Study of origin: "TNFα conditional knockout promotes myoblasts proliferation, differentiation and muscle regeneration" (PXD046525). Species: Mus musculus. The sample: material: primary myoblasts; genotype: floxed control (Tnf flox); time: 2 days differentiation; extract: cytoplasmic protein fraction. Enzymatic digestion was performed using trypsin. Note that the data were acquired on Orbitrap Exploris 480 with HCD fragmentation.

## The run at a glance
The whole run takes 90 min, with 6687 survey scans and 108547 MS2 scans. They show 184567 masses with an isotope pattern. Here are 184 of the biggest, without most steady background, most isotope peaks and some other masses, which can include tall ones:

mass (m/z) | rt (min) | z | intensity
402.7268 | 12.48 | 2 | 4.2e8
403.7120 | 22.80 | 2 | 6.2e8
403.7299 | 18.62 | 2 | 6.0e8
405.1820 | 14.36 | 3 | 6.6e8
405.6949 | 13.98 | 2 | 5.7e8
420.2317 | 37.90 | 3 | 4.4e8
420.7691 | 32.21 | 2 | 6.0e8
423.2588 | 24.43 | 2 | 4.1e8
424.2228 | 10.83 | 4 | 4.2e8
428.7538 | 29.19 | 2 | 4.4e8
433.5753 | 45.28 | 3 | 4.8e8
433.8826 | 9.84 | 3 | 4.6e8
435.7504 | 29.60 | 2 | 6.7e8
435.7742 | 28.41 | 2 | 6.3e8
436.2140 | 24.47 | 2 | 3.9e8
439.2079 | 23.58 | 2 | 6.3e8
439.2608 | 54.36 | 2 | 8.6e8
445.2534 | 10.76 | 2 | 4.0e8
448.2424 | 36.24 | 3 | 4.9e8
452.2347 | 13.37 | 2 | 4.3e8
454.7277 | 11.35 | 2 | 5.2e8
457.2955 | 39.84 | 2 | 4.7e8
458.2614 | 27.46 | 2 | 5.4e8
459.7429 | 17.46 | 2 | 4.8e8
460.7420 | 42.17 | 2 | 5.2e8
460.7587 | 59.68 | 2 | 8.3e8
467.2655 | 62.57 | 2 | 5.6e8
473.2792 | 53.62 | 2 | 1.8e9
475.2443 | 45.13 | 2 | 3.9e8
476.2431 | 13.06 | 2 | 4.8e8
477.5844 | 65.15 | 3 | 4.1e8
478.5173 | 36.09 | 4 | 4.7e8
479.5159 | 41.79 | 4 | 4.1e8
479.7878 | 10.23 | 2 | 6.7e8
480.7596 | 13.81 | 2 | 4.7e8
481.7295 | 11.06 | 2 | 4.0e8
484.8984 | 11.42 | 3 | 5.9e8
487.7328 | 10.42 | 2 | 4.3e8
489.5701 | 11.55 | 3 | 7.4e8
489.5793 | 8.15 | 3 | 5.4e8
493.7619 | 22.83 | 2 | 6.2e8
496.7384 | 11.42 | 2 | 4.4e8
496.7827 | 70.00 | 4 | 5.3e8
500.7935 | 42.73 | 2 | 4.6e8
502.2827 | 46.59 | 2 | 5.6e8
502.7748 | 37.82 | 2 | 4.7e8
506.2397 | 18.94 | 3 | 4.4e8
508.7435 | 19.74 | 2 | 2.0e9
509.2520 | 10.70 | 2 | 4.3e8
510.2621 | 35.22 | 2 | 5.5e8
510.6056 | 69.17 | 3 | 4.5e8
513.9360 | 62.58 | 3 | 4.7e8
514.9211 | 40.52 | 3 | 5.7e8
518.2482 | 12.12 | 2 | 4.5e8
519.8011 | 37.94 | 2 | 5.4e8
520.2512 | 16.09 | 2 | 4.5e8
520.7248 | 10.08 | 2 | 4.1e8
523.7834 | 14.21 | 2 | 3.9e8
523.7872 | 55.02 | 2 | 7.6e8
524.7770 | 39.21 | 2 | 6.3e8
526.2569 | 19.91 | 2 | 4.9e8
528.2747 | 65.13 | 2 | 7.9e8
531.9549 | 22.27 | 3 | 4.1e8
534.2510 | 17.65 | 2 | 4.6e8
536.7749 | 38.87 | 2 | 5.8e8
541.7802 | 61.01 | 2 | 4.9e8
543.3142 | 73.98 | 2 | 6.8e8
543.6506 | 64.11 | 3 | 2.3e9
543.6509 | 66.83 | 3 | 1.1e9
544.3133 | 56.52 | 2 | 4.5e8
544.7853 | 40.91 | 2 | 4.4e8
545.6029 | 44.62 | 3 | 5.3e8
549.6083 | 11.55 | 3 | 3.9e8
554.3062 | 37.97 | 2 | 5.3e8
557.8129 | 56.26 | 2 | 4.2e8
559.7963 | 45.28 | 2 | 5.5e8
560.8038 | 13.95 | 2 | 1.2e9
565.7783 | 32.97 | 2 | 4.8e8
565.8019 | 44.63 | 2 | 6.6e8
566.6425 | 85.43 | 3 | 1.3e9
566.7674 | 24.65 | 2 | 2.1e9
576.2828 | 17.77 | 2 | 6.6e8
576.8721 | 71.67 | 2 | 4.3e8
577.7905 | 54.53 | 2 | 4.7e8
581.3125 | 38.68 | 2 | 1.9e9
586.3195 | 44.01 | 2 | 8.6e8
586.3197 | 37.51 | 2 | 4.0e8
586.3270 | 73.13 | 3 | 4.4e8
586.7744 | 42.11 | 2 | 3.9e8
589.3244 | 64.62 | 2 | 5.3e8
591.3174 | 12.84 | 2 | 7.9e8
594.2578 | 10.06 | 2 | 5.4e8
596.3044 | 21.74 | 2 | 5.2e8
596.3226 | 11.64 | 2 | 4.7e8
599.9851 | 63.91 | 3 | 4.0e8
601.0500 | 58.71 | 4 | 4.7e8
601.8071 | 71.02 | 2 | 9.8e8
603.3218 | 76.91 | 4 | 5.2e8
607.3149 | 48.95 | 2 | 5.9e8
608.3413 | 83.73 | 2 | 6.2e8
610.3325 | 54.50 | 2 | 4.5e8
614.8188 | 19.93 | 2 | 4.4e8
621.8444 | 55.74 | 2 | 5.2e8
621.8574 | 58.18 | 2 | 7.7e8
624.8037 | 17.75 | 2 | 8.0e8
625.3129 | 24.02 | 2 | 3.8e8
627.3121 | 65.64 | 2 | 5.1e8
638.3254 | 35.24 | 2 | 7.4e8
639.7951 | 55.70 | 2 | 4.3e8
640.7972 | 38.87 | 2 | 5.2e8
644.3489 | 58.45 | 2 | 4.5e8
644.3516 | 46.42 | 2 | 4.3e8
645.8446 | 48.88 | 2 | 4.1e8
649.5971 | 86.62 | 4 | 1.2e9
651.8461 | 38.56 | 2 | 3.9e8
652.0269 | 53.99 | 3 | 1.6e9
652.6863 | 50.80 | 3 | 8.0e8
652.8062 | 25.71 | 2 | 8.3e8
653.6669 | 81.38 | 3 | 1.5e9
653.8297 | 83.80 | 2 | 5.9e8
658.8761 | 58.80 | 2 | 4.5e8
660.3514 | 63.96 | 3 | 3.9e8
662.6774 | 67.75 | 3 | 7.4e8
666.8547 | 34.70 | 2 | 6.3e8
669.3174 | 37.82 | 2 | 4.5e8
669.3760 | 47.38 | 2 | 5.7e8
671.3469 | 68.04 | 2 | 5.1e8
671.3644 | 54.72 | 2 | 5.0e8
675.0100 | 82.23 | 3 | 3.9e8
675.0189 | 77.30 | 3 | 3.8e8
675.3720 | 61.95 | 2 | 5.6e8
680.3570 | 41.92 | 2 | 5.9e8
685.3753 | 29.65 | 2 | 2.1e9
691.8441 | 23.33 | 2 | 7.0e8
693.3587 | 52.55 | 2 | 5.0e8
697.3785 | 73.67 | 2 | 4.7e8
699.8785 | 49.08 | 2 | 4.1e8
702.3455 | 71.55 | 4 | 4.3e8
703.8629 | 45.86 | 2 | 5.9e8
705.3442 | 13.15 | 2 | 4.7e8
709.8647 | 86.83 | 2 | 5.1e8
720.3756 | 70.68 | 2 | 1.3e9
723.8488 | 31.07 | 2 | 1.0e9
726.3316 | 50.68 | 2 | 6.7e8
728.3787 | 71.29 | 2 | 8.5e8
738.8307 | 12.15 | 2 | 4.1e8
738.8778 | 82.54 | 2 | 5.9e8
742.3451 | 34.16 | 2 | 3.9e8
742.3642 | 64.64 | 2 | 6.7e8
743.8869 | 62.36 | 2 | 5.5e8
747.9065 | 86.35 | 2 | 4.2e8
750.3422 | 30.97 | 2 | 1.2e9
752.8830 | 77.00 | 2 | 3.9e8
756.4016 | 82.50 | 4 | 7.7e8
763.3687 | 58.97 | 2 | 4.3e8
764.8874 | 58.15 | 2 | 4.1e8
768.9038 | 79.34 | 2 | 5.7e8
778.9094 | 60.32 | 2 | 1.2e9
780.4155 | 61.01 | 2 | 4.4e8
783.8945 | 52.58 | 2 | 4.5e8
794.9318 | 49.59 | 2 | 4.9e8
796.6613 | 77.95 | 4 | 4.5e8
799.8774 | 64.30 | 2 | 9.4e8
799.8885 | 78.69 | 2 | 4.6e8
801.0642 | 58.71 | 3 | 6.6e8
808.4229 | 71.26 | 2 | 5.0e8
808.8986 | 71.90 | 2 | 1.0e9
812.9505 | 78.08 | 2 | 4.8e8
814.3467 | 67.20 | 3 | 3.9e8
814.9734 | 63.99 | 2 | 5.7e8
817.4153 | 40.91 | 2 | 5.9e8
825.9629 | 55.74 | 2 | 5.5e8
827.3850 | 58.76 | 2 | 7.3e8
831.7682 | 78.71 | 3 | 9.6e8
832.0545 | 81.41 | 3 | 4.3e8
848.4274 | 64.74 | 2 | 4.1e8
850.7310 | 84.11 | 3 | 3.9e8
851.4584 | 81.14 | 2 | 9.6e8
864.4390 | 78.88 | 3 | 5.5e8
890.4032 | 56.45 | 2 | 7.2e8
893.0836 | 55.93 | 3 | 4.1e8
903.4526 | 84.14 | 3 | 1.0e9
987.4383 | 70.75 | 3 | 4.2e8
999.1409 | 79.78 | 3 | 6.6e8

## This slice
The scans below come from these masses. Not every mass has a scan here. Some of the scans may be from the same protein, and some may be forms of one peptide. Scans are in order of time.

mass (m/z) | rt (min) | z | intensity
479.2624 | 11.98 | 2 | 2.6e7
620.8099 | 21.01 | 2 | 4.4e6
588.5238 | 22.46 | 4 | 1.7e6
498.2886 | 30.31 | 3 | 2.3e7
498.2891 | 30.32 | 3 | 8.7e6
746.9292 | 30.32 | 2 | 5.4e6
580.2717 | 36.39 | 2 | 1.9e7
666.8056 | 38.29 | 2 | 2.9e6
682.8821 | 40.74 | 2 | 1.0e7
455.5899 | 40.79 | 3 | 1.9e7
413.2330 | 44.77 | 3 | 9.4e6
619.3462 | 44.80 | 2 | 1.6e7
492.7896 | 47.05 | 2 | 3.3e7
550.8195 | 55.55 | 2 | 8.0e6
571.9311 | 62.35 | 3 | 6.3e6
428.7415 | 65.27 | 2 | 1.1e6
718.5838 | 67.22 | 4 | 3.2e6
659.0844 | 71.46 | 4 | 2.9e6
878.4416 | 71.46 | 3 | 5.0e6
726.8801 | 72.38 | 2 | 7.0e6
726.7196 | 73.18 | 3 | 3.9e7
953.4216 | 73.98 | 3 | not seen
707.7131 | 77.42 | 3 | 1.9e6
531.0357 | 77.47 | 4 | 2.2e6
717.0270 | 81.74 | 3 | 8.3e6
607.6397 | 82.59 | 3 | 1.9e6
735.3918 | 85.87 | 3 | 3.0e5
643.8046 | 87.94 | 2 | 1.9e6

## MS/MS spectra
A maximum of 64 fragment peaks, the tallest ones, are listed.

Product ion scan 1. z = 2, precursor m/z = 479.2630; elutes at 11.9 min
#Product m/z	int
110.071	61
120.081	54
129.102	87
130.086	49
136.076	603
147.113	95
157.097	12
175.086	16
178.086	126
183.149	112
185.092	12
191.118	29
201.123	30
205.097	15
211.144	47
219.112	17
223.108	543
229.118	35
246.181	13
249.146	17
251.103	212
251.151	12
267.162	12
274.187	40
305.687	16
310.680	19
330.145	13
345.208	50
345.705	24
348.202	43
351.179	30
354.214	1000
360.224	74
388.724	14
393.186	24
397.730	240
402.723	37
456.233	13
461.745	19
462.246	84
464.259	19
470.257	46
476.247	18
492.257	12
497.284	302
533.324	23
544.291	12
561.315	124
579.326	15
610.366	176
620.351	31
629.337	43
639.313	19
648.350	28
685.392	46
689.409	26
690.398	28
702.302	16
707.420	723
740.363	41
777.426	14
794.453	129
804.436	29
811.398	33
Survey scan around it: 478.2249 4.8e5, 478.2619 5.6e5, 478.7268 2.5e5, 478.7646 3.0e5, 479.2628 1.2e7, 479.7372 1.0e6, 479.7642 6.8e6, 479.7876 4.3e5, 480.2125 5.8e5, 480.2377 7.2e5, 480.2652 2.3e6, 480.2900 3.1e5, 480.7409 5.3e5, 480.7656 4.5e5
Candidate: YSPLHNVK (near certain, 99%)
From: Prolyl endopeptidase (Prep, Q9QUR6)
Peak labels:
110.07 → H immonium
129.10 → y1-H2O
130.09 → y1-NH3
136.08 → Y immonium
147.11 → y1
157.10 → int SP-CO
183.15 → int PL-CO
185.09 → int SP
211.14 → int PL
223.11 → a2
246.18 → y2
249.15 → y4^2
251.10 → b2
251.15 → int LH
305.69 → y5^2
330.15 → b3-H2O
348.20 → int PLH
351.18 → int HNV
354.21 → y6^2
360.22 → y3
388.72 → y7-H2O^2
397.73 → y7^2
462.25 → int PLHN
464.26 → int LHNV
470.26 → parent-H2O^2
497.28 → y4
561.32 → int PLHNV
610.37 → y5
690.40 → y6-NH3
707.42 → y6
777.43 → y7-NH3
794.45 → y7

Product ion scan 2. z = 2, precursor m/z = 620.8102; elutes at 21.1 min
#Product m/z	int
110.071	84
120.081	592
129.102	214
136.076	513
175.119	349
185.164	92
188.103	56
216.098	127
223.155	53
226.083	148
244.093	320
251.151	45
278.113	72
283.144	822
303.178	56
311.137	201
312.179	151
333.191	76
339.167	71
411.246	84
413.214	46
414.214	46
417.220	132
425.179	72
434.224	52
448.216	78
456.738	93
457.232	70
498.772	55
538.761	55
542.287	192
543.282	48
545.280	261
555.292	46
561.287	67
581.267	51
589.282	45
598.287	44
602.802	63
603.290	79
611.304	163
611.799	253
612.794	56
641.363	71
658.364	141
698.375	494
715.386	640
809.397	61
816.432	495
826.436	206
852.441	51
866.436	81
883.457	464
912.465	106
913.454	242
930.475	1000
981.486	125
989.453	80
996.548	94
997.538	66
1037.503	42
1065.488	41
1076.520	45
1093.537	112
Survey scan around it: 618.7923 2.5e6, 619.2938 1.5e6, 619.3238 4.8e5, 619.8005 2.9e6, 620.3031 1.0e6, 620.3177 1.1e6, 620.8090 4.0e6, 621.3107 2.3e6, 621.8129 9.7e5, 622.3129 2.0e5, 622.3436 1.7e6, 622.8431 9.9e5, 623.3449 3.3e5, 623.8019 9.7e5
Candidate: FYNTGLQNQR (near certain, 99%)
From: Prolyl endopeptidase (Prep, Q9QUR6)
Peak labels:
120.08 → F immonium
136.08 → Y immonium
175.12 → y1
188.10 → int NT-CO
216.10 → int NT
278.11 → int YN
283.14 → a2
303.18 → y2
311.14 → b2
413.21 → int GLQN
417.22 → y3
425.18 → b3
456.74 → y8-H2O^2
457.23 → y8-NH3^2
538.76 → y9-NH3^2
545.28 → y4
611.80 → parent-H2O^2
658.36 → y5
715.39 → y6
816.43 → y7
912.47 → y8-H2O
913.45 → y8-NH3
930.48 → y8
1076.52 → y9-NH3
1093.54 → y9

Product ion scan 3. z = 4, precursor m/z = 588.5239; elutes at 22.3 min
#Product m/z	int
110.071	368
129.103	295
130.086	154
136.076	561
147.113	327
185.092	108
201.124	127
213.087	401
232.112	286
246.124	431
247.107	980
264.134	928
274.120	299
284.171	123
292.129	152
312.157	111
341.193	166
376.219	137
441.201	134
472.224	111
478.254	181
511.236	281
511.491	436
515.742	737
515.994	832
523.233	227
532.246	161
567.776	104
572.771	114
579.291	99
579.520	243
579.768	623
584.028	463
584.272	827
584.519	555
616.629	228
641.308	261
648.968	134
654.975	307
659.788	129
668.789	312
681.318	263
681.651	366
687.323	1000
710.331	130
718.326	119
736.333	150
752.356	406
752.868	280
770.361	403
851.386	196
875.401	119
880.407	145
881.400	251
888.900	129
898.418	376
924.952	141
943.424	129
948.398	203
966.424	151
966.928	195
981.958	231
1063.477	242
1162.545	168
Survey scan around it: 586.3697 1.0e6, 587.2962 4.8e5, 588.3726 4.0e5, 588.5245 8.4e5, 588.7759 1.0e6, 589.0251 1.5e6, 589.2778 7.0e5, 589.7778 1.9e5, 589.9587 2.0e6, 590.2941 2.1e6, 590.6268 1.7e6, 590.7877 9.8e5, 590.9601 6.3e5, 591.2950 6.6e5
Candidate: QYPDVYRDETSVQEYHGHK (near certain, 99%)
From: Prolyl endopeptidase (Prep, Q9QUR6)
Peak labels:
110.07 → H immonium
129.10 → y1-H2O
130.09 → y1-NH3
136.08 → Y immonium
147.11 → y1
185.09 → int PD-CO
213.09 → int PD
264.13 → a2
274.12 → b2-H2O
284.17 → y2
292.13 → b2
312.16 → int PDV
341.19 → y3
441.20 → y7-NH3^2
478.25 → y4
515.74 → y17^4
515.99 → y17^4+i
584.03 → parent-H2O^4
584.27 → parent-NH3^4
584.52 → parent-NH3^4+i
616.63 → y15^3
654.98 → y16^3
668.79 → b11-H2O^2
687.32 → y17^3
718.33 → b12-H2O^2
752.36 → y6-H2O
770.36 → y6
880.41 → y7-H2O
881.40 → y7-NH3
898.42 → y7
981.96 → y16^2

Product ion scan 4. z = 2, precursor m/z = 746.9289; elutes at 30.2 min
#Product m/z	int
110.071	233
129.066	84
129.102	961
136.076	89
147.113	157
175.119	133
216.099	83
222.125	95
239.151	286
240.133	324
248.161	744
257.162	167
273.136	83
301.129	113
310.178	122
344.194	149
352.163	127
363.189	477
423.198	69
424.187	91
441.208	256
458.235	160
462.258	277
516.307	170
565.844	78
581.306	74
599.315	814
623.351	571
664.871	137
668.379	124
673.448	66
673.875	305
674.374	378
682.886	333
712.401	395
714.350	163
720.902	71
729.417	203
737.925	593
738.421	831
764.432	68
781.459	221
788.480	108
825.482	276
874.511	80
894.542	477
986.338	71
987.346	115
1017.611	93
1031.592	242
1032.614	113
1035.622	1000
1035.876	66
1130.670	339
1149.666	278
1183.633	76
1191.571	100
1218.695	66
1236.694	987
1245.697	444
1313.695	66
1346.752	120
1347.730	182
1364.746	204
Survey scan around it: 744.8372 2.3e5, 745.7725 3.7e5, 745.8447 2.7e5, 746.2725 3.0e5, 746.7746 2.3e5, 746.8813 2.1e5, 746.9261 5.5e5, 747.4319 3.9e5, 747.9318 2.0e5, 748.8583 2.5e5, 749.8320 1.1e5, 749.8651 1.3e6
Candidate: KQSNPLLIHVDTK (near certain, 99%)
From: Prolyl endopeptidase (Prep, Q9QUR6)
Peak labels:
110.07 → H immonium
129.10 → y1-H2O
147.11 → y1
216.10 → int QS
239.15 → b2-H2O
240.13 → b2-NH3
248.16 → y2
257.16 → b2
344.19 → b3
352.16 → int HVD
363.19 → y3
441.21 → b4-NH3
458.24 → b4
462.26 → y4
516.31 → b9^2
565.84 → b10^2
581.31 → y5-H2O
599.32 → y5
623.35 → b11^2
664.87 → b12-H2O^2
668.38 → b6
673.88 → b12^2
674.37 → y12-NH3^2
682.89 → y12^2
712.40 → y6
737.93 → parent-H2O^2
738.42 → parent-NH3^2
764.43 → b7-NH3
781.46 → b7
825.48 → y7
894.54 → b8
1017.61 → y9-H2O
1031.59 → b9
1035.62 → y9
1130.67 → b10
1149.67 → y10
1218.70 → y11-H2O
1236.69 → y11
1245.70 → b11
1346.75 → b12
1347.73 → y12-NH3
1364.75 → y12

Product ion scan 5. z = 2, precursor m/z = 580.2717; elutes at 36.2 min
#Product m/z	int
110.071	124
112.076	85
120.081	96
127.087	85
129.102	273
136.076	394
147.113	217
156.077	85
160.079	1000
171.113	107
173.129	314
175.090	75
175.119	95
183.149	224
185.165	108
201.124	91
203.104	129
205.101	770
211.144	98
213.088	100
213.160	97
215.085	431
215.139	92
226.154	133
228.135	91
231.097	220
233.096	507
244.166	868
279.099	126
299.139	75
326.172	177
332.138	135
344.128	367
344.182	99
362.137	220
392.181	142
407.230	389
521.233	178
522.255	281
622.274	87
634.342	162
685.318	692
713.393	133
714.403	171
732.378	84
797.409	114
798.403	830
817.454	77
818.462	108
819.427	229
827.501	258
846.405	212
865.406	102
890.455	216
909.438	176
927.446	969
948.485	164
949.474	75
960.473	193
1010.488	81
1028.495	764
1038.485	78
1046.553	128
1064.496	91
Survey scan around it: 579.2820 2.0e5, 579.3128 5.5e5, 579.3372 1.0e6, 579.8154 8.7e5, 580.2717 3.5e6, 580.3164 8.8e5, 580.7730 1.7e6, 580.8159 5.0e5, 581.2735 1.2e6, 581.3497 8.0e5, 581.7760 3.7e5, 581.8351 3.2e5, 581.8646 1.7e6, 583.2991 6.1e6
Candidate: MTELYDYPK (near certain, 99%)
From: Prolyl endopeptidase (Prep, Q9QUR6)
Peak labels:
129.10 → y1-H2O
136.08 → Y immonium
147.11 → y1
203.10 → int TE-CO
205.10 → a2
213.09 → int TE-H2O
215.09 → b2-H2O
226.15 → y2-H2O
231.10 → int TE
233.10 → b2
244.17 → y2
279.10 → int YD
326.17 → int TEL-H2O
344.13 → b3-H2O
344.18 → int TEL
362.14 → b3
392.18 → int LYD
407.23 → y3
522.26 → y4
685.32 → y5
798.40 → y6
909.44 → y7-H2O
927.45 → y7
1010.49 → y8-H2O
1028.50 → y8

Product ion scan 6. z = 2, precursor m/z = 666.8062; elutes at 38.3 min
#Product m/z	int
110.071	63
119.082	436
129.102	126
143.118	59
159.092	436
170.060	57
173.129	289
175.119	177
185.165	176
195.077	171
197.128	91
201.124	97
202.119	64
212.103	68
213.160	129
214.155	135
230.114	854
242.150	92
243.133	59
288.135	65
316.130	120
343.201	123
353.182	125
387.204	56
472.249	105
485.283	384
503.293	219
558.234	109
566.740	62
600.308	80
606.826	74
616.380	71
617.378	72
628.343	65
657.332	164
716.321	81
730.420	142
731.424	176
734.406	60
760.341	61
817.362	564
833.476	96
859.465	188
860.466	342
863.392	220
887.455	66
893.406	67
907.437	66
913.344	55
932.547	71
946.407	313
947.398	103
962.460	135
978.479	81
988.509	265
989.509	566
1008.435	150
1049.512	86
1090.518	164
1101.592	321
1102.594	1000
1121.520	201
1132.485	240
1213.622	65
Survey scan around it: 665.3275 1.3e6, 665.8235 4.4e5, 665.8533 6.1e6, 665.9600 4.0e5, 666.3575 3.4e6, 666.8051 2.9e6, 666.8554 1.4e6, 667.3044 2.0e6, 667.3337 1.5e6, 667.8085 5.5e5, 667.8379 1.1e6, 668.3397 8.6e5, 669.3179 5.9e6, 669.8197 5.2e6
Candidate: SIWEGC[Carbamidomethyl]DPVNR (near certain, 99%)
From: Prolyl endopeptidase (Prep, Q9QUR6)
Peak labels:
159.09 → W immonium
173.13 → a2
175.12 → y1
201.12 → b2
387.20 → b3
485.28 → y4
558.23 → y9-NH3^2
600.31 → y5
760.34 → y6
817.36 → y7
946.41 → y8
1132.49 → y9

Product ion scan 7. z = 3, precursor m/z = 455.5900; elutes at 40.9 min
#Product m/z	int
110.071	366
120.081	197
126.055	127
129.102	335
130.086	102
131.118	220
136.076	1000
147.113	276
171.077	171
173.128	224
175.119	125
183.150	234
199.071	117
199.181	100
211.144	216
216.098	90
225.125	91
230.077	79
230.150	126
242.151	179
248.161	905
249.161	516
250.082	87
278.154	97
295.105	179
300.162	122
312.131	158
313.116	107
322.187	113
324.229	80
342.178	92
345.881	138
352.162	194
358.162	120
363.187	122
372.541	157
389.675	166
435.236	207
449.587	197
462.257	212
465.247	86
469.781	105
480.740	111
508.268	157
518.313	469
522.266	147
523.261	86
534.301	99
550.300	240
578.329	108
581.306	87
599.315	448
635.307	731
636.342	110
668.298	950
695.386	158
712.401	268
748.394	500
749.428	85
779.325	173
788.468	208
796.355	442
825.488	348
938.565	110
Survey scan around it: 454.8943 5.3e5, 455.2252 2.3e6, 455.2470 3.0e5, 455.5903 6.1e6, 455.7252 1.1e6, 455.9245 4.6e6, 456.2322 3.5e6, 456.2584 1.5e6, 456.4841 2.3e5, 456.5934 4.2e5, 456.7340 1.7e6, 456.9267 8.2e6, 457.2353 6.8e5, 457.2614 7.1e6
Compared with scan 4, the neutral mass is about 128.10 Da lighter. The peaks in common include that scan's y1, y2, y3, y4, y5, y6 and y7. Shifted by that mass: that scan's b3 to 216.10 (b2 here).
Candidate: QSNPLLIHVDTK (near certain, 99%)
From: Prolyl endopeptidase (Prep, Q9QUR6)
Peak labels:
110.07 → H immonium
129.10 → y1-H2O
130.09 → y1-NH3
147.11 → y1
199.07 → b2-NH3
216.10 → b2
230.15 → y2-H2O
248.16 → y2
300.16 → y5^2
312.13 → b3-H2O
313.12 → b3-NH3
324.23 → int PLL
345.88 → y9^3
352.16 → int HVD
363.19 → y3
449.59 → parent-H2O^3
462.26 → y4
465.25 → int IHVD
518.31 → y9^2
522.27 → b5-H2O
550.30 → b10-H2O^2
581.31 → y5-H2O
599.32 → y5
636.34 → b6-NH3
712.40 → y6
825.49 → y7
938.57 → y8

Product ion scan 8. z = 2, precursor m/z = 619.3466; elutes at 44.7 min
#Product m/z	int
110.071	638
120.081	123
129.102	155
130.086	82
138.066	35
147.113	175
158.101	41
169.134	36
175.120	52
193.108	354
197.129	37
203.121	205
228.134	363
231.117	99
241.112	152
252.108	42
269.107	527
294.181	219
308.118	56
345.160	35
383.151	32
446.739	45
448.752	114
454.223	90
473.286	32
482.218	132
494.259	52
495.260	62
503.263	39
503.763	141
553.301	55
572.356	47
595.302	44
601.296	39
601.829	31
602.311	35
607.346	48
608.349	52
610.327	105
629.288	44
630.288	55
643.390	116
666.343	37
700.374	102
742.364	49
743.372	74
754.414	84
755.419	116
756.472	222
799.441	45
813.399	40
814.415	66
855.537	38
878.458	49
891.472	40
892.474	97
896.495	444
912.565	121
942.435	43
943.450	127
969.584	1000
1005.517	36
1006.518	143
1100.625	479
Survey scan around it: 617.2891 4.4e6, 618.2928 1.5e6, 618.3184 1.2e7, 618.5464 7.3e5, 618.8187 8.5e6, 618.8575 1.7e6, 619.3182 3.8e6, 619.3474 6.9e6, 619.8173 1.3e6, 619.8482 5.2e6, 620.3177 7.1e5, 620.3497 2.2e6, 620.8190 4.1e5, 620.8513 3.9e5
Candidate: HMGGVLAVANIR (near certain, 99%)
From: Prolyl endopeptidase (Prep, Q9QUR6)
Peak labels:
110.07 → H immonium
175.12 → y1
228.13 → int NI
241.11 → a2
269.11 → b2
308.12 → b3-H2O
383.15 → b4
454.22 → a5
473.29 → y4
482.22 → b5
572.36 → y5
595.30 → b6
643.39 → y6
666.34 → b7
756.47 → y7
855.54 → y8
912.57 → y9
969.58 → y10
1100.63 → y11
Likely co-fragmented peptide: MVNHFIAEFK, 2+, precursor 618.32. Ions: y1 147.11, b2 231.12, y2 294.18, b3 345.16, y4 494.26, y5 607.35, b5 629.29, y6 754.41, y7 891.47, y8 1005.52

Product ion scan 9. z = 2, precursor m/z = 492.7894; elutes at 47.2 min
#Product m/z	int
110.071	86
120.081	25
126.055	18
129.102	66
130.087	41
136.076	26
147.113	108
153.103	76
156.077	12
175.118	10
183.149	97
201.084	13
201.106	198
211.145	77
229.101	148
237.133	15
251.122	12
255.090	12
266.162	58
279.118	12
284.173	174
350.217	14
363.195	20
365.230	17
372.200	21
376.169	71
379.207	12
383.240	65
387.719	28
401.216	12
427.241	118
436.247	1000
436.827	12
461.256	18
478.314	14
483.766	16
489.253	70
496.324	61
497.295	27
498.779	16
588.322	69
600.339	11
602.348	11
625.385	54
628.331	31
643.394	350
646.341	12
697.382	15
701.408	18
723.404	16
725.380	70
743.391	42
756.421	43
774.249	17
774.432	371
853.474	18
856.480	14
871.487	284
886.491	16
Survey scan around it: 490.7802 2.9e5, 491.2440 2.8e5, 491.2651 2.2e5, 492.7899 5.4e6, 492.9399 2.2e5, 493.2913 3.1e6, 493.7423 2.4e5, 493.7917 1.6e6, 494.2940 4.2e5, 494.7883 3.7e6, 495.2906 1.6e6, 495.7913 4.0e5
Candidate: IPMFIVHK (near certain, 99%)
From: Prolyl endopeptidase (Prep, Q9QUR6)
Peak labels:
110.07 → H immonium
120.08 → F immonium
129.10 → y1-H2O
130.09 → y1-NH3
147.11 → y1
183.15 → a2
201.11 → int PM-CO
211.15 → b2
229.10 → int PM
237.13 → int VH
251.12 → int MF-CO
266.16 → y2-H2O
279.12 → int MF
284.17 → y2
350.22 → int IVH
365.23 → y3-H2O
376.17 → int PMF
379.21 → y6-NH3^2
383.24 → y3
387.72 → y6^2
436.25 → y7^2
461.26 → a4
478.31 → y4-H2O
489.25 → b4
496.32 → y4
588.32 → int PMFIV
643.39 → y5
701.41 → b6
725.38 → int PMFIVH
774.43 → y6
871.49 → y7

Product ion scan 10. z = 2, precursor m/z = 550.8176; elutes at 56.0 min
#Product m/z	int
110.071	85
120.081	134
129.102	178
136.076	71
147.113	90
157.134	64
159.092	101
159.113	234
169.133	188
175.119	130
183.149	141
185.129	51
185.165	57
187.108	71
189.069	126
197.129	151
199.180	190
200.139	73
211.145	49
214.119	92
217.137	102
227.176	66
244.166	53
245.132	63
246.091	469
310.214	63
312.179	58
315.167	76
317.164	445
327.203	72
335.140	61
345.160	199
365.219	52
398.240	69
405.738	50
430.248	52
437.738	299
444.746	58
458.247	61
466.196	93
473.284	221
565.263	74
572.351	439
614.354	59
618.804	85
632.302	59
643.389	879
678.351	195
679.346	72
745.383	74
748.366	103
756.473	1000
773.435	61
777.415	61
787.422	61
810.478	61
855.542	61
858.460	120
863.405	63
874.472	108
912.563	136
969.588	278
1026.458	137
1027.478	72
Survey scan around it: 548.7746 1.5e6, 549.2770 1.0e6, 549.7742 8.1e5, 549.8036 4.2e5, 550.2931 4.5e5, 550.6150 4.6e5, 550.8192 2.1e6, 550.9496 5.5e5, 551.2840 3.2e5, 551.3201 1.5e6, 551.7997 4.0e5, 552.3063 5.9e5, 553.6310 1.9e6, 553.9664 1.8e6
Against scan 8, the neutral mass is about 137.06 Da lighter. Shared peaks include scan 8's y1, y4, y5, y6, y7, y8, y9 and y10. Shifted by that mass: scan 8's b4 to 246.09 (b3 here), b5 to 345.16 (b4 here), b6 to 458.25 (b5 here).
Candidate: MGGVLAVANIR (near certain, 99%)
From: Prolyl endopeptidase (Prep, Q9QUR6)
Peak labels:
157.13 → int LA-CO
175.12 → y1
185.13 → int LA
189.07 → b2
214.12 → int GGV
246.09 → b3
317.16 → a4
327.20 → int GGVL
345.16 → b4
398.24 → int VANI
430.25 → a5
458.25 → b5
473.28 → y4
572.35 → y5
643.39 → y6
756.47 → y7
855.54 → y8
912.56 → y9
969.59 → y10

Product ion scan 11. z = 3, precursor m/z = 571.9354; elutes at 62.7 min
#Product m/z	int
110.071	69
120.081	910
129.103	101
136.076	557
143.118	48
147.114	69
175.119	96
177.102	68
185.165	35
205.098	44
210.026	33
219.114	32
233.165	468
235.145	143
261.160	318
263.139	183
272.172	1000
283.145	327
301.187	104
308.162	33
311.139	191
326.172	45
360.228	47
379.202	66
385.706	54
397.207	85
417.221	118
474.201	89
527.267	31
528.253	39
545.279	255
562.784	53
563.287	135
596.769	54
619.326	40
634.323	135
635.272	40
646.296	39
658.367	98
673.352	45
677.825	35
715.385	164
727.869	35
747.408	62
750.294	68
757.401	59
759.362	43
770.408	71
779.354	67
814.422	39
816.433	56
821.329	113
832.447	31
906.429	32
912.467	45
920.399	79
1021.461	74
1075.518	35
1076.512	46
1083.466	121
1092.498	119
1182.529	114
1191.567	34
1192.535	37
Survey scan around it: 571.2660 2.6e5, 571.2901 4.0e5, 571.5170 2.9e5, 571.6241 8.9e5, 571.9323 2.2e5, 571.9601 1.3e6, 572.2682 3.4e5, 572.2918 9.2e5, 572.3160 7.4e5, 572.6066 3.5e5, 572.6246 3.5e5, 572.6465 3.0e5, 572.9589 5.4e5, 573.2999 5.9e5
Compared with scan 2, this peptide measures about 473.18 Da heavier. Shared peaks include scan 2's y1, y3, y4, y5, y6 and y7.
Candidate: YFYFYNTGLQNQR (very likely, 90%)
From: Prolyl endopeptidase (Prep, Q9QUR6)
Peak labels:
120.08 → F immonium
136.08 → Y immonium
175.12 → y1
283.15 → a2
311.14 → b2
417.22 → y3
474.20 → b3
527.27 → y4-H2O
528.25 → y4-NH3
545.28 → y4
658.37 → y5
715.39 → y6
816.43 → y7
912.47 → y8-H2O
1076.51 → y9-NH3

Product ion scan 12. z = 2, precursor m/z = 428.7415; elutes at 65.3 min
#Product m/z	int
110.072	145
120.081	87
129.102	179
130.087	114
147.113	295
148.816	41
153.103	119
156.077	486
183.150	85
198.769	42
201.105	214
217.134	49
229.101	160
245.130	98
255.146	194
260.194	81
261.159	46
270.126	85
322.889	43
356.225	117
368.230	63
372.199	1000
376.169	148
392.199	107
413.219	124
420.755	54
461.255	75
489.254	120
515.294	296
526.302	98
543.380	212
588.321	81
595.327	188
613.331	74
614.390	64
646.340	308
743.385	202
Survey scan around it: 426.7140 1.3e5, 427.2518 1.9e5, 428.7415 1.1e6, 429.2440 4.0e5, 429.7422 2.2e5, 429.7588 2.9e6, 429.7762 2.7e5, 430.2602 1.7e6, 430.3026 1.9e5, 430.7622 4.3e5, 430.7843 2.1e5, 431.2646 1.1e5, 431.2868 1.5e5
Against scan 9, this peptide measures about 128.10 Da lighter. Shared peaks include scan 9's b4. Shifted by that mass: scan 9's y2 to 156.08 (y1 here), y3 to 255.15 (y2 here), y4 to 368.23 (y3 here), y5 to 515.29 (y4 here), y6 to 646.34 (y5 here).
Candidate: IPMFIVH (near certain, 99%)
From: Prolyl endopeptidase (Prep, Q9QUR6)
Peak labels:
110.07 → H immonium
120.08 → F immonium
156.08 → y1
183.15 → a2
201.11 → int PM-CO
229.10 → int PM
255.15 → y2
261.16 → int FI
368.23 → y3
372.20 → y6^2
376.17 → int PMF
392.20 → int MFI
461.26 → a4
489.25 → b4
515.29 → y4
588.32 → int PMFIV
646.34 → y5
743.39 → y6

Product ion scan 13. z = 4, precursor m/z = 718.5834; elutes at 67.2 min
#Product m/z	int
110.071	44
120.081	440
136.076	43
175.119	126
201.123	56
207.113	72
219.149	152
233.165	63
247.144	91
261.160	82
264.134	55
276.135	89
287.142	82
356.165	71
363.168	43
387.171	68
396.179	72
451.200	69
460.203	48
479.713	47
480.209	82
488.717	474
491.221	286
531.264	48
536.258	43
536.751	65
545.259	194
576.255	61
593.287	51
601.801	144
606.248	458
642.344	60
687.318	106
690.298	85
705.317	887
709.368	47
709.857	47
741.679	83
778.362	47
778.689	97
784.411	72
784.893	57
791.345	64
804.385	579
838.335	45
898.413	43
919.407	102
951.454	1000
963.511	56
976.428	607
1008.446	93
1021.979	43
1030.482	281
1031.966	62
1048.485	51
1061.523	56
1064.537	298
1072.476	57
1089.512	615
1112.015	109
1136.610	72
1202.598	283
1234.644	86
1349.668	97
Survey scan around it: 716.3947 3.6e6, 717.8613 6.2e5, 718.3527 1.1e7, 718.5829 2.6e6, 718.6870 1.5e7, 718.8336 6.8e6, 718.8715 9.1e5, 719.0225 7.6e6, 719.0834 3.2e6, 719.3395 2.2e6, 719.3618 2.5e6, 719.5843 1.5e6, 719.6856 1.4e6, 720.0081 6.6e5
Candidate: [Acetyl]-MLSFQYPDVYRDETSVQEYHGHK (toss-up, 60%); something unlisted (toss-up, 40%)
From: Prolyl endopeptidase (Prep, Q9QUR6), if the peptide is right
Peak labels:
110.07 → H immonium
120.08 → F immonium
136.08 → Y immonium
287.14 → b2
356.17 → b3-H2O
593.29 → y10^2
687.32 → y17^3
741.68 → y18^3
898.41 → y7
1021.98 → y17-NH3^2
1030.48 → y17^2
1112.02 → y18^2

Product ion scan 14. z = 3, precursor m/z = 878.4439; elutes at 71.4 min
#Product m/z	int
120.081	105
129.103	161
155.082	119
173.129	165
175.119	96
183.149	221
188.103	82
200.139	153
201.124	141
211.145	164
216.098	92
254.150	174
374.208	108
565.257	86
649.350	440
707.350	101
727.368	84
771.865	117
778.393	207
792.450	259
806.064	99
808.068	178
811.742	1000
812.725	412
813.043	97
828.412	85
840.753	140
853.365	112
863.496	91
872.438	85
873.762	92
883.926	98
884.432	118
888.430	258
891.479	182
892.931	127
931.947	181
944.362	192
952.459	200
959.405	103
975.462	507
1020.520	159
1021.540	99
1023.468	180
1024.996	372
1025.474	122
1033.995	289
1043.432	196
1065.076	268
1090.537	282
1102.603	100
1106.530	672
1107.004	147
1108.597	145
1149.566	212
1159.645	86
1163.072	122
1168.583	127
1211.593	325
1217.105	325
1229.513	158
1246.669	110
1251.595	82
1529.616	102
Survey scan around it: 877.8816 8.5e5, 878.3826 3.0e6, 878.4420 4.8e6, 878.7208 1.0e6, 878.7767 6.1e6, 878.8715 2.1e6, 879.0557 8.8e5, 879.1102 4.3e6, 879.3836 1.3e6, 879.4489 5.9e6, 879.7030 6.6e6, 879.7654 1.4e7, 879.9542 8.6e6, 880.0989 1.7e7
Candidate: LSPGVIYHC[Carbamidomethyl]DLTKEELEPMVFR (near certain, 99%)
From: Prolyl endopeptidase (Prep, Q9QUR6)
Peak labels:
120.08 → F immonium
173.13 → a2
175.12 → y1
201.12 → b2
254.15 → int PGV
649.35 → y5
778.39 → y6
811.74 → y20^3
840.75 → y21^3
872.44 → parent-H2O^3
883.93 → y14^2
884.43 → y14^2+i
891.48 → y7
952.46 → y15^2
1020.52 → y8
1025.47 → y16-NH3^2
1034.00 → y16^2
1090.54 → y17^2
1149.57 → y9
1168.58 → y19^2
1217.11 → y20^2

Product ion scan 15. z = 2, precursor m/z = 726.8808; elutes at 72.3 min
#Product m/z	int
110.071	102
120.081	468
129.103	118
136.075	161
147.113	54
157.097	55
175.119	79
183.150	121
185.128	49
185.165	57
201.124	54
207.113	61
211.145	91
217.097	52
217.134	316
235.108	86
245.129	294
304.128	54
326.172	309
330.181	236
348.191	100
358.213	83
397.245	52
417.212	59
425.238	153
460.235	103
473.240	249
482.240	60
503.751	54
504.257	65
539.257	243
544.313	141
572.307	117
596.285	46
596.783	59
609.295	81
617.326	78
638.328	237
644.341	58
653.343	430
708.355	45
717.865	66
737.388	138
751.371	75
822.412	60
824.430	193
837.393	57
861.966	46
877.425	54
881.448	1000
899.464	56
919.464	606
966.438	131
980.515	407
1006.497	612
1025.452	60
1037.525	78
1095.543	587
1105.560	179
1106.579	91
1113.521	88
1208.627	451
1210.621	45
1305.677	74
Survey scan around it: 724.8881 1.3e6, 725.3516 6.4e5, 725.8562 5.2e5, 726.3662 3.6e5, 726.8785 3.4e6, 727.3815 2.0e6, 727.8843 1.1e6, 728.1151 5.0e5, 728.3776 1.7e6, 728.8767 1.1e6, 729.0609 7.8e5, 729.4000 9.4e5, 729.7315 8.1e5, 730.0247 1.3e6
Candidate: FPLDVGSVVGYSGR (near certain, 99%)
From: Prolyl endopeptidase (Prep, Q9QUR6)
Peak labels:
120.08 → F immonium
129.10 → int VG-CO
136.08 → Y immonium
157.10 → int VG
175.12 → y1
183.15 → int PL-CO
211.15 → int PL
217.13 → a2
245.13 → b2
326.17 → int PLD
358.21 → b3
425.24 → int PLDV
473.24 → b4
482.24 → y4
539.26 → y5
544.31 → a5
572.31 → b5
638.33 → y6
644.34 → y13-H2O^2
653.34 → y13^2
717.87 → parent-H2O^2
737.39 → y7
824.43 → y8
881.45 → y9
980.52 → y10
1095.54 → y11
1208.63 → y12
1305.68 → y13

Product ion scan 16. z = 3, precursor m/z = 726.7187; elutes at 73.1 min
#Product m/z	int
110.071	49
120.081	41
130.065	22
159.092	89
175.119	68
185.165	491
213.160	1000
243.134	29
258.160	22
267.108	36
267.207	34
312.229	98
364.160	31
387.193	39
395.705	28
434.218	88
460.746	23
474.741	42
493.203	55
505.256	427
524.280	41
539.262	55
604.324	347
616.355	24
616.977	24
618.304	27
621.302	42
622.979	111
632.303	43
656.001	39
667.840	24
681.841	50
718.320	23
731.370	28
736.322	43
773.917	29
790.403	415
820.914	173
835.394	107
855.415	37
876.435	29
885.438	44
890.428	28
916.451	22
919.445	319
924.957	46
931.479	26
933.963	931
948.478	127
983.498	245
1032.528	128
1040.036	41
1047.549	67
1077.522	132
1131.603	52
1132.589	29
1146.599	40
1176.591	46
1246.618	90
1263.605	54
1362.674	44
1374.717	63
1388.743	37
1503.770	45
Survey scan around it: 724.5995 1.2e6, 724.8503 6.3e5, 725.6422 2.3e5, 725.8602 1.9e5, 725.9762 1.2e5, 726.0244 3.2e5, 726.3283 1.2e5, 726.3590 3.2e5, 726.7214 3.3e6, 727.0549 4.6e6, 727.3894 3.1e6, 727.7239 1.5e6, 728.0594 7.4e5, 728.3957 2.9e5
Candidate: VLVPEHEKDVLEWVAC[Carbamidomethyl]VR (near certain, 99%)
From: Prolyl endopeptidase (Prep, Q9QUR6)
Peak labels:
110.07 → H immonium
159.09 → W immonium
175.12 → y1
185.17 → a2
213.16 → b2
243.13 → int LE
267.11 → int EH
312.23 → b3
364.16 → int PEH
387.19 → y6-NH3^2
395.71 → y6^2
434.22 → y3
493.20 → int PEHE
505.26 → y4
524.28 → b9^2
604.32 → y5
621.30 → int PEHEK
622.98 → y15^3
656.00 → y16^3
736.32 → int PEHEKD
790.40 → y6
820.91 → y13^2
876.44 → y14-H2O^2
885.44 → y14^2
919.45 → y7
924.96 → y15-H2O^2
933.96 → y15^2
983.50 → y16^2
1032.53 → y8
1040.04 → y17^2
1047.55 → b9
1131.60 → y9
1246.62 → y10
1374.72 → y11
1388.74 → b12
1503.77 → y12

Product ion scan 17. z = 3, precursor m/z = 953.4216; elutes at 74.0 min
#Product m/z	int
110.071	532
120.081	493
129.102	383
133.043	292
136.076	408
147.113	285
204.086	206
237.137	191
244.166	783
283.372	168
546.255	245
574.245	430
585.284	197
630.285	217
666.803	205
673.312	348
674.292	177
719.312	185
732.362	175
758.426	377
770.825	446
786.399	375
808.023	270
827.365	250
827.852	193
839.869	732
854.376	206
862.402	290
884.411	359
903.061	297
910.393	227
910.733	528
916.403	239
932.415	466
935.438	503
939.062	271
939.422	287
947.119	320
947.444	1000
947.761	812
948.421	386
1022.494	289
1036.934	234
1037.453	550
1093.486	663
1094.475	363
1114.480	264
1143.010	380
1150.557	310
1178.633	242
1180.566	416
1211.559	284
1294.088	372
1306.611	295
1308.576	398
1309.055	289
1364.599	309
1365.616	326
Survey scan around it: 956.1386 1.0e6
Candidate: LC[Carbamidomethyl]YHVLGTDQSEDILC[Carbamidomethyl]AEFPDEPK with a sodium ion in place of a proton (+21.982 Da); the site is not settled (toss-up, 40%); something unlisted (toss-up, 60%)
From: Prolyl endopeptidase (Prep, Q9QUR6), if the peptide is right
Peak labels:
110.07 → H immonium
120.08 → F immonium
129.10 → y1-H2O
133.04 → C(cam) immonium
136.08 → Y immonium
147.11 → y1
244.17 → y2
546.26 → a4
574.25 → b4
585.28 → y5
673.31 → b5
732.36 → y6
770.83 → b13^2
786.40 → b6
827.37 → b14^2
947.76 → parent-NH3^3
1036.93 → y18^2
1093.49 → y19^2
1143.01 → y20^2
1211.56 → y21^2
1364.60 → y23-NH3^2

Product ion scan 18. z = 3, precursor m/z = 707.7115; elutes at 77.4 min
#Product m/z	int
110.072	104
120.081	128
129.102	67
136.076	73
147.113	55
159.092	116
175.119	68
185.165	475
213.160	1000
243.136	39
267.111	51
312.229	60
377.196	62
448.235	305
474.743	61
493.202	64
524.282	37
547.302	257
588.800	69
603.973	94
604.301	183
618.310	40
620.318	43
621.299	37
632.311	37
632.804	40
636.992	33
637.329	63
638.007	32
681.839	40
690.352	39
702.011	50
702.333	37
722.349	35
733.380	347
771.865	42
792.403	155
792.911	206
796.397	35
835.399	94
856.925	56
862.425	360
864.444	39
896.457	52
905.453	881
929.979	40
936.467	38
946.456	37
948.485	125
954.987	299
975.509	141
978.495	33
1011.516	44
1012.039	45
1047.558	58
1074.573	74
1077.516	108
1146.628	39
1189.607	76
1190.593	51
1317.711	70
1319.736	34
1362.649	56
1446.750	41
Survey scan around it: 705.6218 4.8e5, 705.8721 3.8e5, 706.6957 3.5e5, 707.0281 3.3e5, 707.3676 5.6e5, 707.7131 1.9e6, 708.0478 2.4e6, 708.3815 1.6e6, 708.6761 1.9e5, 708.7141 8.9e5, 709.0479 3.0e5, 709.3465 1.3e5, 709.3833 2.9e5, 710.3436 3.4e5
Relative to scan 16, this peptide measures about 57.02 Da lighter. Shared peaks include that scan's b2, b3, b9, b9^2 and y1. Shifted by that mass: scan 16's y3 to 377.20, y4 to 448.24, y5 to 547.30, y6 to 733.38, y7 to 862.43.
Candidate: VLVPEHEKDVLEWVACVR (near certain, 99%)
From: Prolyl endopeptidase (Prep, Q9QUR6)
Peak labels:
110.07 → H immonium
159.09 → W immonium
175.12 → y1
185.17 → a2
213.16 → b2
243.14 → int LE
267.11 → int EH
312.23 → b3
377.20 → y3
448.24 → y4
493.20 → int PEHE
524.28 → b9^2
547.30 → y5
603.97 → y15^3
621.30 → int PEHEK
636.99 → y16^3
637.33 → y16^3+i
733.38 → y6
792.40 → y13^2
792.91 → y13^2+i
856.93 → y14^2
862.43 → y7
864.44 → b15-NH3^2
896.46 → y15-H2O^2
905.45 → y15^2
954.99 → y16^2
975.51 → y8
1011.52 → y17^2
1047.56 → b9
1074.57 → y9
1146.63 → b10
1189.61 → y10
1317.71 → y11
1446.75 → y12

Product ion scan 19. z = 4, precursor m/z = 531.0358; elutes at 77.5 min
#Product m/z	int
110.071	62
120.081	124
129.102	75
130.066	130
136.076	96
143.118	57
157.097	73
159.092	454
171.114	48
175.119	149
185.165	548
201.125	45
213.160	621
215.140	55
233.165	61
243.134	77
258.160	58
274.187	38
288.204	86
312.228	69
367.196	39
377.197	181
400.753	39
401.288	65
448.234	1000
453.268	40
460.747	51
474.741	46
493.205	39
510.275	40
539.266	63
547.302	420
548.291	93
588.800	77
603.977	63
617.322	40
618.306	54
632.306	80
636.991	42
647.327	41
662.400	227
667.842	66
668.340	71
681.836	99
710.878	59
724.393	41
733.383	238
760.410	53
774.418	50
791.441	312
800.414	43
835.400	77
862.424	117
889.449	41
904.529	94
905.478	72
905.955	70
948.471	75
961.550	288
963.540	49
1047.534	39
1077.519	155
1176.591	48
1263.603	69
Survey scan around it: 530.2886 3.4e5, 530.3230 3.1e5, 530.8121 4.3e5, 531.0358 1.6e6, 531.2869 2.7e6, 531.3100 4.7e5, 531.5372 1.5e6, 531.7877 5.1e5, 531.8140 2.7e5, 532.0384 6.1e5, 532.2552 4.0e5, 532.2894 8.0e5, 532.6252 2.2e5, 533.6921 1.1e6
The same neutral mass as scan 18, in a different charge state and at about the same time. Shared peaks include that scan's y1, y3, y4, y5, y6, y7, y15^3 and y16^3.
Candidate: VLVPEHEKDVLEWVACVR (near certain, 99%)
From: Prolyl endopeptidase (Prep, Q9QUR6)
Peak labels:
110.07 → H immonium
143.12 → int VA-CO
159.09 → W immonium
171.11 → int VA
175.12 → y1
185.17 → a2
213.16 → b2
215.14 → int LE-CO
243.13 → int LE
274.19 → y2
312.23 → b3
367.20 → y6^2
377.20 → y3
448.23 → y4
493.21 → int PEHE
547.30 → y5
603.98 → y15^3
636.99 → y16^3
733.38 → y6
862.42 → y7

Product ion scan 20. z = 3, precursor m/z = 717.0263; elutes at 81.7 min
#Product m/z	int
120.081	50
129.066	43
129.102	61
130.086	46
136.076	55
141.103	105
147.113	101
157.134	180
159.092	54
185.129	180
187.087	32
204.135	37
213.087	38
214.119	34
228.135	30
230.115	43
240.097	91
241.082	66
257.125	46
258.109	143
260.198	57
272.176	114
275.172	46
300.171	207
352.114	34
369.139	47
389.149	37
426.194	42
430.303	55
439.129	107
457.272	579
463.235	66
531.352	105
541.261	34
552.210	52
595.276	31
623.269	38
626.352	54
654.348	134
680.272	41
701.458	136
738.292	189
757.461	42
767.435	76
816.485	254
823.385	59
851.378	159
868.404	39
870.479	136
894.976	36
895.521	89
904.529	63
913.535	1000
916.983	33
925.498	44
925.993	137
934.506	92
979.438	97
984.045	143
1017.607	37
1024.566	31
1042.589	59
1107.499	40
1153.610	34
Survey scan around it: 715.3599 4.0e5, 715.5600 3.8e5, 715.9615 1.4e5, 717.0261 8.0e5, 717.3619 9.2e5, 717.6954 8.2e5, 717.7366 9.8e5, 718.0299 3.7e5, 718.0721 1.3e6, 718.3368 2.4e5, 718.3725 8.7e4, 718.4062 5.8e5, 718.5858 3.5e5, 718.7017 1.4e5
Candidate: LWYC[Carbamidomethyl]DLQQEPN[Deamidated]GITGILK (near certain, 99%)
From: Prolyl endopeptidase (Prep, Q9QUR6)
Peak labels:
129.10 → y1-H2O
130.09 → y1-NH3
136.08 → Y immonium
147.11 → y1
159.09 → W immonium
213.09 → int PN[Deamidated]
230.12 → int QE-CO
240.10 → int QE-H2O
257.13 → int QQ
258.11 → int QE
260.20 → y2
272.18 → a2
300.17 → b2
389.15 → int C[Carbamidomethyl]DL
430.30 → y4
439.13 → int YC[Carbamidomethyl]D
457.27 → y9^2
463.24 → b3
531.35 → y5
541.26 → int PN[Deamidated]GITG
552.21 → int YC[Carbamidomethyl]DL
623.27 → b4
701.46 → y7
738.29 → b5
816.49 → y8
823.39 → a6
851.38 → b6
895.52 → y9-H2O
913.54 → y9
979.44 → b7
1024.57 → y10-H2O
1042.59 → y10
1107.50 → b8
1153.61 → y11-NH3

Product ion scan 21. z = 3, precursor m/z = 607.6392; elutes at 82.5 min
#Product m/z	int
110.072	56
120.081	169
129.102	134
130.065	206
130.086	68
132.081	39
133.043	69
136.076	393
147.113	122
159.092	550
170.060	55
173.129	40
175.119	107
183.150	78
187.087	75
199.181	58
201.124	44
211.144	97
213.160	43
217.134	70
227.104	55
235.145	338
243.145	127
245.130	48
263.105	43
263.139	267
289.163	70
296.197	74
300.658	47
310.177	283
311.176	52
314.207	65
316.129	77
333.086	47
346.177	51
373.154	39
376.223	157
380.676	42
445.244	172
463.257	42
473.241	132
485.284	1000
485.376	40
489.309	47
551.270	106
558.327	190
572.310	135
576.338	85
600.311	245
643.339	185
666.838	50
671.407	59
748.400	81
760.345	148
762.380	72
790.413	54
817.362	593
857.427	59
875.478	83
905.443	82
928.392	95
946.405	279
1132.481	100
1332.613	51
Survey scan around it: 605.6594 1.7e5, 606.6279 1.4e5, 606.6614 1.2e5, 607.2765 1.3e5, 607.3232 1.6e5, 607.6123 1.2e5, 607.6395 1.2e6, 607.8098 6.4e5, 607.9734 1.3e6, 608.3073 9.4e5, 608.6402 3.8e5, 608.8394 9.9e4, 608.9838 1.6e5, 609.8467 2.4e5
Against scan 6, the neutral mass is about 488.30 Da heavier. The peaks in common include scan 6's y1, y4, y5, y6, y7, y8 and y9.
Candidate: YVLLSIWEGC[Carbamidomethyl]DPVNR (near certain, 99%)
From: Prolyl endopeptidase (Prep, Q9QUR6)
Peak labels:
133.04 → C(cam) immonium
136.08 → Y immonium
159.09 → W immonium
173.13 → int LS-CO
175.12 → y1
201.12 → int LS
213.16 → int VL
235.15 → a2
243.15 → y4^2
245.13 → b2-H2O
263.14 → b2
289.16 → y2
296.20 → int LLS-H2O
300.66 → y5^2
314.21 → int LLS
316.13 → int WE
333.09 → int GC[Carbamidomethyl]D
373.15 → int WEG
376.22 → b3
380.68 → y6^2
485.28 → y4
489.31 → b4
558.33 → b5-H2O
576.34 → b5
600.31 → y5
671.41 → b6-H2O
760.35 → y6
817.36 → y7
928.39 → y8-H2O
946.41 → y8
1132.48 → y9
1332.61 → y11

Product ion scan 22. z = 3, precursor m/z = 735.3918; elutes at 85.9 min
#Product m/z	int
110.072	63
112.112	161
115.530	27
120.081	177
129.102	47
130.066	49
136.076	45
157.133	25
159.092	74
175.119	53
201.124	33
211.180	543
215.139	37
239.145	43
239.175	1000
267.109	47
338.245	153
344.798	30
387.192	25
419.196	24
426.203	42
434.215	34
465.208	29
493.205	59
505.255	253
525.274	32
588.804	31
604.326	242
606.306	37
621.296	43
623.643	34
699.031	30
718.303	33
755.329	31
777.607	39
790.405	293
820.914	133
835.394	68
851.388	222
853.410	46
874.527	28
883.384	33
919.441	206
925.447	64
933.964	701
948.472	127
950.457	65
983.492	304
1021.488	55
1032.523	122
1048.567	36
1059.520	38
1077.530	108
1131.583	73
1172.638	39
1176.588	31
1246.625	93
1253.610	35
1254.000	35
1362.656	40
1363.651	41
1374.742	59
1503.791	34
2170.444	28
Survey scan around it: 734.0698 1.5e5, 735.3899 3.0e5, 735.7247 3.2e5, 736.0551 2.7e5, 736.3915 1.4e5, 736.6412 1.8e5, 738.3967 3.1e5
Relative to scan 16, the neutral mass is about 26.02 Da heavier. Recurring here: that scan's y8, y9, y10, y11, y12, y13^2, y15^2 and y16^2. Shifted by that mass: scan 16's b2 to 239.18, b3 to 338.25.
Candidate: [Delta:H(2)C(2)]-VLVPEHEKDVLEWVAC[Carbamidomethyl]VR (very likely, 85%); something unlisted (long shot, 15%)
From: Prolyl endopeptidase (Prep, Q9QUR6)
Peak labels:
110.07 → H immonium
159.09 → W immonium
175.12 → y1
211.18 → a2
239.18 → b2
267.11 → int EH
338.25 → b3
387.19 → y6-NH3^2
434.22 → y3
493.21 → int PEHE
505.26 → y4
604.33 → y5
621.30 → int PEHEK
790.41 → y6
820.91 → y13^2
919.44 → y7
925.45 → y15-NH3^2
933.96 → y15^2
983.49 → y16^2
1032.52 → y8
1131.58 → y9
1172.64 → b10
1246.63 → y10
1374.74 → y11
1503.79 → y12

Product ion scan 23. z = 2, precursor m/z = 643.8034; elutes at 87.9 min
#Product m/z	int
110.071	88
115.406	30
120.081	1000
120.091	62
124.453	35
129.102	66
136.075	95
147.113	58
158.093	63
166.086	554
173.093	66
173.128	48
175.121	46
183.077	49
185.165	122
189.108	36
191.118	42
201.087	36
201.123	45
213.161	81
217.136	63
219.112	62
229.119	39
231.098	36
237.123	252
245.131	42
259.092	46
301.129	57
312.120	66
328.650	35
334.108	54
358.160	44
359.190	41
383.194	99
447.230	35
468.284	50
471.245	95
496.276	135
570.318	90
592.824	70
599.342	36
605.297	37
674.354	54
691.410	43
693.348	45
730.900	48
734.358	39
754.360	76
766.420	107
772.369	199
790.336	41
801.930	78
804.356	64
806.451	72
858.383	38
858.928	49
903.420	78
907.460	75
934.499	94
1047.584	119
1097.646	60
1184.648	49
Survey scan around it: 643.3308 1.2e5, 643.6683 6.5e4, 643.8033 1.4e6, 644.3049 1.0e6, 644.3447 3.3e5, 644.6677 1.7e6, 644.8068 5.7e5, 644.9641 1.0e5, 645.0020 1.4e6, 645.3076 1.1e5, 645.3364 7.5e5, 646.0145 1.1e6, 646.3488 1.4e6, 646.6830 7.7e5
Candidate: VIEEVSDMFAF (near certain, 99%)
From: Prolyl endopeptidase (Prep, Q9QUR6)
Peak labels:
120.08 → F immonium
166.09 → y1
185.17 → a2
201.12 → int EV-CO
213.16 → b2
219.11 → y2-H2O
229.12 → int EV
231.10 → int EE-CO
237.12 → y2
259.09 → int EE
334.11 → int SDM
358.16 → int EEV
471.25 → b4
570.32 → b5
754.36 → b7-H2O
772.37 → b7
903.42 → b8

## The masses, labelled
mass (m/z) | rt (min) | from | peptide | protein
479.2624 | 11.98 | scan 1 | YSPLHNVK | Prep
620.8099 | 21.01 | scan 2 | FYNTGLQNQR | Prep
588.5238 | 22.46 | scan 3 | QYPDVYRDETSVQEYHGHK | Prep
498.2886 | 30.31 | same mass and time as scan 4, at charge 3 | KQSNPLLIHVDTK | Prep
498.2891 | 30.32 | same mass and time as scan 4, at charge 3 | KQSNPLLIHVDTK | Prep
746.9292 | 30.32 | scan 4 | KQSNPLLIHVDTK | Prep
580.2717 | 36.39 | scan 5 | MTELYDYPK | Prep
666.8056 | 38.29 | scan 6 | SIWEGC[Carbamidomethyl]DPVNR | Prep
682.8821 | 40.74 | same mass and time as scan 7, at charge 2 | QSNPLLIHVDTK | Prep
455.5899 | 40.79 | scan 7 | QSNPLLIHVDTK | Prep
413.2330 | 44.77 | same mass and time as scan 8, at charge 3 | HMGGVLAVANIR | Prep
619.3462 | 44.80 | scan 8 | HMGGVLAVANIR | Prep
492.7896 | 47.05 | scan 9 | IPMFIVHK | Prep
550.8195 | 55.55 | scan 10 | MGGVLAVANIR | Prep
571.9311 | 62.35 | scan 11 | YFYFYNTGLQNQR | Prep
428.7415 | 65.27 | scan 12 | IPMFIVH | Prep
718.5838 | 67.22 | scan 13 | [Acetyl]-MLSFQYPDVYRDETSVQEYHGHK (uncertain) | Prep, if the peptide is right
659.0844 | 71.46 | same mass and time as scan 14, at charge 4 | LSPGVIYHC[Carbamidomethyl]DLTKEELEPMVFR | Prep
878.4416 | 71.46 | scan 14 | LSPGVIYHC[Carbamidomethyl]DLTKEELEPMVFR | Prep
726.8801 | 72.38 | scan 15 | FPLDVGSVVGYSGR | Prep
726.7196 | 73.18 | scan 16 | VLVPEHEKDVLEWVAC[Carbamidomethyl]VR | Prep
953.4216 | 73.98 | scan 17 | LC[Carbamidomethyl]YHVLGTDQSEDILC[Carbamidomethyl]AEFPDEPK and a sodium ion in place of a proton (+21.982 Da), position not fixed by the fragments (only a guess) | Prep, if the peptide is right
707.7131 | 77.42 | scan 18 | VLVPEHEKDVLEWVACVR | Prep
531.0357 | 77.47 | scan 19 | VLVPEHEKDVLEWVACVR | Prep
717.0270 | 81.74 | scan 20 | LWYC[Carbamidomethyl]DLQQEPN[Deamidated]GITGILK | Prep
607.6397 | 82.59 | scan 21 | YVLLSIWEGC[Carbamidomethyl]DPVNR | Prep
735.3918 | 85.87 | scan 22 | [Delta:H(2)C(2)]-VLVPEHEKDVLEWVAC[Carbamidomethyl]VR | Prep
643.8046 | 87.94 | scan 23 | VIEEVSDMFAF | Prep

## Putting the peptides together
- Scans 1, 2, 3, 4, 5, 6, 7, 8, 9, 10, 11, 12, 14, 15, 16, 18, 19, 20, 21, 22 and 23: 18 peptides of Prolyl endopeptidase (Prep, Q9QUR6). These scans cover residues 5-23, 67-75, 86-98, 246-278, 328-345, 375-388, 402-423, 450-457, 494-505, 614-621, 665-677 and 689-699 of its 710 residues. Scans 13 and 17 may belong here too.